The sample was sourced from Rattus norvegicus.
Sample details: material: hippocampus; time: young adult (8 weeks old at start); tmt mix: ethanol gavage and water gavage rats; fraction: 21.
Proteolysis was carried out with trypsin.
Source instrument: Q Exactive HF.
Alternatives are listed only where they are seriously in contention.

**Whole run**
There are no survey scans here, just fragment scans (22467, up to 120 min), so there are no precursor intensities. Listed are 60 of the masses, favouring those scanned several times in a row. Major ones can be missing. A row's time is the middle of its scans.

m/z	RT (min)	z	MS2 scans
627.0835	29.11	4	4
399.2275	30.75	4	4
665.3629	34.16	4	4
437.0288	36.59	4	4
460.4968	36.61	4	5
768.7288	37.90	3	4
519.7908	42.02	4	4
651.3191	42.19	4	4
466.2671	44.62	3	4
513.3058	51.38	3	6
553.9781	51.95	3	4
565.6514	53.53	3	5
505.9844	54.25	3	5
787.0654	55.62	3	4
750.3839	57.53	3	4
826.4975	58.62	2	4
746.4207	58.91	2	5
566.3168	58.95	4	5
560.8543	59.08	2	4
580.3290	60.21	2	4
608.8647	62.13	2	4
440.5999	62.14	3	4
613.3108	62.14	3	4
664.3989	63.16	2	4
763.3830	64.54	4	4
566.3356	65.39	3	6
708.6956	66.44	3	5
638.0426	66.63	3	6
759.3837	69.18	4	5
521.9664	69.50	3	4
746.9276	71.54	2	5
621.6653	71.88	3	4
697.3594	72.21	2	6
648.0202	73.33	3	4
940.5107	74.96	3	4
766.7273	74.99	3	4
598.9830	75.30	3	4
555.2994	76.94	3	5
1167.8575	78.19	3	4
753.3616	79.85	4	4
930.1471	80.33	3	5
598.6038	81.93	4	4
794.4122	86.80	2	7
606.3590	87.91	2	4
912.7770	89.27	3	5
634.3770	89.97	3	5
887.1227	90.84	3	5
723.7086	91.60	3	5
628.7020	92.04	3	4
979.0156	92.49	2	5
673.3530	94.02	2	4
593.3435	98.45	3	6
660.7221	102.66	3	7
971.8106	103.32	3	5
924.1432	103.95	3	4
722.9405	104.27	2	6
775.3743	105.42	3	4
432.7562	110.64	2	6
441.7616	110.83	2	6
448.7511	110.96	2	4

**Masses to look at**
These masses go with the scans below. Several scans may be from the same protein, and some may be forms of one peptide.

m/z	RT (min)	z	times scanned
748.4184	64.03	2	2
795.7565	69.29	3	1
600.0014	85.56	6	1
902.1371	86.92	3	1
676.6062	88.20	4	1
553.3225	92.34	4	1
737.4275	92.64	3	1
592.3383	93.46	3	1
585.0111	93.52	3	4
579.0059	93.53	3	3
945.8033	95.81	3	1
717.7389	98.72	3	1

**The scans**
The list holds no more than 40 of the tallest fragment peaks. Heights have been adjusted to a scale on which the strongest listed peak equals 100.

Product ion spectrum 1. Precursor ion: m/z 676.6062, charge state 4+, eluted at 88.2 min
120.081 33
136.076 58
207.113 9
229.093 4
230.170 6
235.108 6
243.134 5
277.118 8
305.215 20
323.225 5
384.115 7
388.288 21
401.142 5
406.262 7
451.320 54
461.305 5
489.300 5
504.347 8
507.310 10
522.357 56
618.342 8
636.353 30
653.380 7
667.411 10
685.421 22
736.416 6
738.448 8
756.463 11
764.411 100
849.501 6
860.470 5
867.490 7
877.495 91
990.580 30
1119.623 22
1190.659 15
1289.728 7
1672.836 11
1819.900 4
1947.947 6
Peak annotations:
b4	764.411
b5	877.495
Y immonium	136.076
y2	522.357
y1	451.320
F immonium	120.081
b3	636.353
b6	990.580
y3	685.421
b7	1119.623
intact tag	305.215
b8	1190.659
y4	756.463
b13-NH3	1672.836
b2	507.310
y3-H2O	667.411
int(AY-CO)	207.113
y4-H2O	738.448
b3-H2O	618.342
y2-H2O	504.347
b9	1289.728
b1	406.262
y5	867.490
int(AY)	235.108
a5	849.501
b15	1947.947
a4	736.416
int(NNGD)	401.142
int(IE)	243.134
b5-NH3	860.470
b2-H2O	489.300
int(NN)	229.093
b14-NH3	1819.900
Hits:
#1 [+304.2071]-TTEQLIEAVNNGDFE[-18.0106]AYAK[+304.2071] (prob. 50%)
#2 [+304.2071]-TTEQLIEAVNNGD[-18.0106]FEAYAK[+304.2071] (prob. 35%)
The peaks do not settle the modification site.
Source protein: Calcium/calmodulin-dependent protein kinase type II subunit beta (Camk2b, P08413)

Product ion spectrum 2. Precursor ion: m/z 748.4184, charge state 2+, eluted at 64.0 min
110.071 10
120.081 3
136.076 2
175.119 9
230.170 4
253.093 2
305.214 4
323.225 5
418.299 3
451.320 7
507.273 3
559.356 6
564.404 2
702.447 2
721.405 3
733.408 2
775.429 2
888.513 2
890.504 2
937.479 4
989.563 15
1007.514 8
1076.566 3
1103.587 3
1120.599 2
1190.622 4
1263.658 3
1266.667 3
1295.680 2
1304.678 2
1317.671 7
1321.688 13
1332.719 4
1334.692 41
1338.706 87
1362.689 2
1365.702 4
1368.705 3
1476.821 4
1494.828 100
Peak annotations:
y9	989.563
y1	175.119
y5	559.356
b9-H2O	1190.622
b6	937.479
intact tag	305.214
b2	507.273
b8-H2O	1103.587
b4	721.405
y8	888.513
y7	775.429
Hits:
#1 [+304.2071]-SDTLSEAISIR (prob. 90%)
Source protein: Receptor-type tyrosine-protein phosphatase epsilon (Ptpre, B2GV87)

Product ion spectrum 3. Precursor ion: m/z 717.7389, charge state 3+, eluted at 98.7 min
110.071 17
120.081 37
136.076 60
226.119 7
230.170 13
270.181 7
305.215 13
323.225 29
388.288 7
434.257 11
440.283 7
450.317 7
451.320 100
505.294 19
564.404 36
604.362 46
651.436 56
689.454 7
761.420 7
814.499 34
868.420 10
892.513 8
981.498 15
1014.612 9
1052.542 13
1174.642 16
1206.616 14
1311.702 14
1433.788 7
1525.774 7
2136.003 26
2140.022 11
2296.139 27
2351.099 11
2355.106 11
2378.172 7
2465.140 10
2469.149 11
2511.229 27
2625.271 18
Peak annotations:
y1	451.320
Y immonium	136.076
y3	651.436
F immonium	120.081
y2	564.404
y4	814.499
b10	981.498
b13-H2O	1206.616
intact tag	305.215
b11	1052.542
b9	868.420
b3	270.181
Hits:
#1 IGVFSYGSGLAATLYSLK[+304.2071] (prob. 90%)
Source protein: Hydroxymethylglutaryl-CoA synthase, cytoplasmic (Hmgcs1, P17425)

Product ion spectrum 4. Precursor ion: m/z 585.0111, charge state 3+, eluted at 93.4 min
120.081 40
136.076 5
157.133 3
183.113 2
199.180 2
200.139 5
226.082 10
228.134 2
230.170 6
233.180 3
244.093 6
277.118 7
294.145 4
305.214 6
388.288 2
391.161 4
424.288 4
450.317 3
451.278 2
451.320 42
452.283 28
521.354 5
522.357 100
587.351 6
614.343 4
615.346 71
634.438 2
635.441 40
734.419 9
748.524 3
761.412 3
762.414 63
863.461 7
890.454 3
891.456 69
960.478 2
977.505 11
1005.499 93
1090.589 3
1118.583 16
Peak annotations:
y2	522.357
b5	1005.499
b2	615.346
b4	891.456
b3	762.414
y1	451.320
F immonium	120.081
y3	635.441
b1	452.283
b6	1118.583
a5	977.505
int(EN-H2O)	226.082
a3	734.419
int(FE)	277.118
a4	863.461
a2	587.351
int(EN)	244.093
intact tag	305.214
int(NL-CO)	200.139
Y immonium	136.076
int(FEN)	391.161
a1	424.288
a6	1090.589
y4	748.524
int(NL)	228.134
Hits:
#1 [+304.2071]-FYFENLLAK[+304.2071] (prob. 99%)
Source protein: Calcium/calmodulin-dependent protein kinase type II subunit beta (Camk2b, P08413)

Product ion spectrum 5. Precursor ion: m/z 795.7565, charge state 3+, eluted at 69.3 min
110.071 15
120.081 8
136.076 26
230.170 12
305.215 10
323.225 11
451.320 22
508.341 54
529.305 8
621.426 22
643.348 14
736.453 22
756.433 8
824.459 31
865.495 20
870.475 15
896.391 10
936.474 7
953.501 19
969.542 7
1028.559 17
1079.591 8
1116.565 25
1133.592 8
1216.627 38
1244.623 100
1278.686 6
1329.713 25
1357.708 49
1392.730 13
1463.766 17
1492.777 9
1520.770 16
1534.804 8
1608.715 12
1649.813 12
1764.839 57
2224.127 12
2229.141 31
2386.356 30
Peak annotations:
b7	1244.623
b11	1764.839
y2	508.341
b8	1357.708
a7	1216.627
b4	824.459
Y immonium	136.076
a8	1329.713
b6	1116.565
y3	621.426
y1	451.320
y4	736.453
y5	865.495
b5	953.501
y6	1028.559
b9	1520.770
b10	1649.813
intact tag	305.215
a9	1492.777
F immonium	120.081
b5-NH3	936.474
Hits:
#1 [+304.2071]-RFTDEYQLYEDIGK[+304.2071] (prob. 99%)
Source protein: Calcium/calmodulin-dependent protein kinase type II subunit beta (Camk2b, P08413)

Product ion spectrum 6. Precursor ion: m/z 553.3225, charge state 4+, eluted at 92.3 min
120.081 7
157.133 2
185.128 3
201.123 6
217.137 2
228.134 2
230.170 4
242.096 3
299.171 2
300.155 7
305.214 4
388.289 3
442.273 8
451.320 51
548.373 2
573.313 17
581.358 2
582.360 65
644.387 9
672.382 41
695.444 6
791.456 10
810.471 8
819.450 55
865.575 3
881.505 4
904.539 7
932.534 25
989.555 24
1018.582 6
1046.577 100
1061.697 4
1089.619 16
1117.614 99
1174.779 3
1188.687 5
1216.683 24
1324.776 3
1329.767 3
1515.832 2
Peak annotations:
b7	1046.577
b8	1117.614
y2	582.360
b4	819.450
y1	451.320
b3	672.382
b5	932.534
b6	989.555
b9	1216.683
b2	573.313
a8	1089.619
a4	791.456
a3	644.387
b1	442.273
y4	810.471
a5	904.539
F immonium	120.081
int(LAD)	300.155
y3	695.444
a7	1018.582
a9	1188.687
y5	881.505
intact tag	305.214
int(LA)	185.128
b10	1329.767
int(LGG)	228.134
int(LGGA)	299.171
int(LA-CO)	157.133
b12	1515.832
Hits:
#1 [+304.2071]-HMVFLGGAVLADIMK[+304.2071] (prob. 99%)
Source protein: Actin-related protein 2 (Actr2, Q5M7U6)

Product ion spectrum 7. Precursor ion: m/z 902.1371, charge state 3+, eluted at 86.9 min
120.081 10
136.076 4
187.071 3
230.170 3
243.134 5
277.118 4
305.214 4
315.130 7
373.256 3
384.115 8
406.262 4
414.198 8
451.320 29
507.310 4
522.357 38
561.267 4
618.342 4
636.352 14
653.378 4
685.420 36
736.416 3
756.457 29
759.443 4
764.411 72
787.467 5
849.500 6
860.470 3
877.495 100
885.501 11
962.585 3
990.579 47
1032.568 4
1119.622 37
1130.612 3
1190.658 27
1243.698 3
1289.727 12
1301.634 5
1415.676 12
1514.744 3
Peak annotations:
b5	877.495
b4	764.411
b6	990.579
y2	522.357
b7	1119.622
y3	685.420
y1	451.320
y4	756.457
b8	1190.658
b3	636.352
b9	1289.727
y10	1415.676
y5	885.501
F immonium	120.081
int(NN[-17.0265]GD)	384.115
int(EAVN)	414.198
a5	849.500
int(IE)	243.134
y9	1301.634
b1	406.262
b2	507.310
y6	1032.568
b3-H2O	618.342
Y immonium	136.076
int(FE)	277.118
intact tag	305.214
b5-NH3	860.470
a6	962.585
a4	736.416
y11	1514.744
Hits:
#1 [+304.2071]-TTEQLIEAVNN[-17.0265]GDFEAYAK[+304.2071] (prob. 50%)
#2 [+304.2071]-TTEQLIEAVN[-17.0265]NGDFEAYAK[+304.2071] (prob. 20%)
The peaks do not settle the modification site.
Source protein: Calcium/calmodulin-dependent protein kinase type II subunit beta (Camk2b, P08413), if the peptide is right

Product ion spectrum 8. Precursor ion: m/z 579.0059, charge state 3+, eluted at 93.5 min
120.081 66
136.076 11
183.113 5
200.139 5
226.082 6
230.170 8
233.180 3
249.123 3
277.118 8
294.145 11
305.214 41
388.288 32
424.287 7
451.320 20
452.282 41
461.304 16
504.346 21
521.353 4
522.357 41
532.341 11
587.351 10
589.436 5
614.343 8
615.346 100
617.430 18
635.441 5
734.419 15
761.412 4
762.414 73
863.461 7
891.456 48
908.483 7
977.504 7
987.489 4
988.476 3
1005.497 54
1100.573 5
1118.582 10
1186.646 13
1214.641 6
Peak annotations: -
Hits: no confident match

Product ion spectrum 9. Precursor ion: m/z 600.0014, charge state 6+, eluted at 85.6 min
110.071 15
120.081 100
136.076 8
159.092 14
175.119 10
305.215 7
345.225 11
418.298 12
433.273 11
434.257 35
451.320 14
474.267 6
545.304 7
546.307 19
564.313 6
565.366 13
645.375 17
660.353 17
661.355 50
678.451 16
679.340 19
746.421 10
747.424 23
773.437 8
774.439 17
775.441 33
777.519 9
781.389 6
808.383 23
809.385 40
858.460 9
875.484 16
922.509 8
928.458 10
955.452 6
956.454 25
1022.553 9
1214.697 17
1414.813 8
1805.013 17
Peak annotations:
F immonium	120.081
y7	1214.697
y13	1805.013
b3	678.451
H immonium	110.071
W immonium	159.092
b2	565.366
b1	418.298
y1	175.119
b4	777.519
y9	1414.813
intact tag	305.215
Hits:
#1 [+304.2071]-IFLVLGTPNEDTWPGVHSLPHFK[+304.2071]PER (prob. 90%)
Source protein: Cyclin-dependent kinase 14 (Cdk14, A0A8I6A7V5)

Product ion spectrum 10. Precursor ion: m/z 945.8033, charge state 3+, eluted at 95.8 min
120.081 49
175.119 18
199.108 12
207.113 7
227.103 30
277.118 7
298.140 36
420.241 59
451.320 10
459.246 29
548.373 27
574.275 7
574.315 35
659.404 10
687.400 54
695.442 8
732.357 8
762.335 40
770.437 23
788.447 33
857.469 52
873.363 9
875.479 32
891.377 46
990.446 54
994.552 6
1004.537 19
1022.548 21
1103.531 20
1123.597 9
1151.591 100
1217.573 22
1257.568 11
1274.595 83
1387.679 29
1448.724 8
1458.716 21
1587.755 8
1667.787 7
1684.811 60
Peak annotations:
b8	1151.591
y11	1274.595
y15	1684.811
b1	420.241
y8	990.446
b4	687.400
b6-H2O	857.469
F immonium	120.081
y7	891.377
y6	762.335
int(PEA)	298.140
b3	574.315
b5	788.447
b6	875.479
int(EP)	227.103
y12	1387.679
y3	459.246
b5-H2O	770.437
y10	1217.573
b7	1022.548
y13	1458.716
y9	1103.531
b7-H2O	1004.537
y1	175.119
int(EP-CO)	199.108
y11-NH3	1257.568
a4	659.404
y7-H2O	873.363
a8	1123.597
b11	1448.724
y14	1587.755
int(FE)	277.118
y15-NH3	1667.787
y4	574.275
a7	994.552
Hits:
#1 [+304.2071]-DPGLTSFEPEALGNLVEGMDFHR (prob. 99%)
Source protein: Calcium/calmodulin-dependent protein kinase type II subunit beta (Camk2b, P08413)

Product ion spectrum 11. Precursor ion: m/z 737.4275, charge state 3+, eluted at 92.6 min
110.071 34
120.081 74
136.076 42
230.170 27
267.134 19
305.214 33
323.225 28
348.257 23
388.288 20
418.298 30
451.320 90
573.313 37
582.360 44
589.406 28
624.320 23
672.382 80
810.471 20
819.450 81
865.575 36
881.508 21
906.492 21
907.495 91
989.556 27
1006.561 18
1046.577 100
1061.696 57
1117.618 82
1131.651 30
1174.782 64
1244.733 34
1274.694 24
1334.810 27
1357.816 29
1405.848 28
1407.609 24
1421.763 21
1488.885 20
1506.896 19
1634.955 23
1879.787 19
The same neutral mass as scan 6, at another charge and at about the same time. The peaks in common include scan 6's b4, b6, b7, b8, y1, y2, y4 and y5.
Peak annotations:
b7	1046.577
y1	451.320
b8	1117.618
b4	819.450
b3	672.382
F immonium	120.081
y2	582.360
b2	573.313
H immonium	110.071
intact tag	305.214
b6	989.556
y5	881.508
y4	810.471
Hits:
#1 [+304.2071]-HMVFLGGAVLADIMK[+304.2071] (prob. 99%)
Source protein: Actin-related protein 2 (Actr2, Q5M7U6)

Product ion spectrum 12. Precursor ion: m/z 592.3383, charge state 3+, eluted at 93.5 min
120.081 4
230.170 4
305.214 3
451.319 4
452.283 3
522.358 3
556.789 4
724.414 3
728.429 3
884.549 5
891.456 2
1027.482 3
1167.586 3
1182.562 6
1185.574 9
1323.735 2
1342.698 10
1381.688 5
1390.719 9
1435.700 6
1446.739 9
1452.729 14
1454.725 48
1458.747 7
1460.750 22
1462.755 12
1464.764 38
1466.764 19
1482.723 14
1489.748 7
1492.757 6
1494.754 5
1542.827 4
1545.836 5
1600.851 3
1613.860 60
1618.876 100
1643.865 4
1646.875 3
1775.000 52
Peak annotations: -
Hits: none found

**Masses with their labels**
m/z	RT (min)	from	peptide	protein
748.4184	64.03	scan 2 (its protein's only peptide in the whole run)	[+304.2071]-SDTLSEAISIR	Ptpre (rests on one peptide)
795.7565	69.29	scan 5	[+304.2071]-RFTDEYQLYEDIGK[+304.2071]	Camk2b
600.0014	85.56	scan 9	[+304.2071]-IFLVLGTPNEDTWPGVHSLPHFK[+304.2071]PER	Cdk14
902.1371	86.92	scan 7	[+304.2071]-TTEQLIEAVNN[-17.0265]GDFEAYAK[+304.2071] (uncertain)	Camk2b, if the peptide is right
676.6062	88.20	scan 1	[+304.2071]-TTEQLIEAVNNGDFE[-18.0106]AYAK[+304.2071] (site uncertain)	Camk2b
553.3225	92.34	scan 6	[+304.2071]-HMVFLGGAVLADIMK[+304.2071]	Actr2
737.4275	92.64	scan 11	[+304.2071]-HMVFLGGAVLADIMK[+304.2071]	Actr2
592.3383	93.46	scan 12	unknown	-
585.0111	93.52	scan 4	[+304.2071]-FYFENLLAK[+304.2071]	Camk2b
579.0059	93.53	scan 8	unknown	-
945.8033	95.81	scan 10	[+304.2071]-DPGLTSFEPEALGNLVEGMDFHR	Camk2b
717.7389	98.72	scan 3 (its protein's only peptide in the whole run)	IGVFSYGSGLAATLYSLK[+304.2071]	Hmgcs1 (rests on one peptide)

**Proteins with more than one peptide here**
- Scans 1, 4, 5 and 10: 4 peptides of Calcium/calmodulin-dependent protein kinase type II subunit beta (Camk2b, P08413). These scans cover residues 9-22, 417-435 and 438-469 of its 542 residues. Scan 7 may belong here too.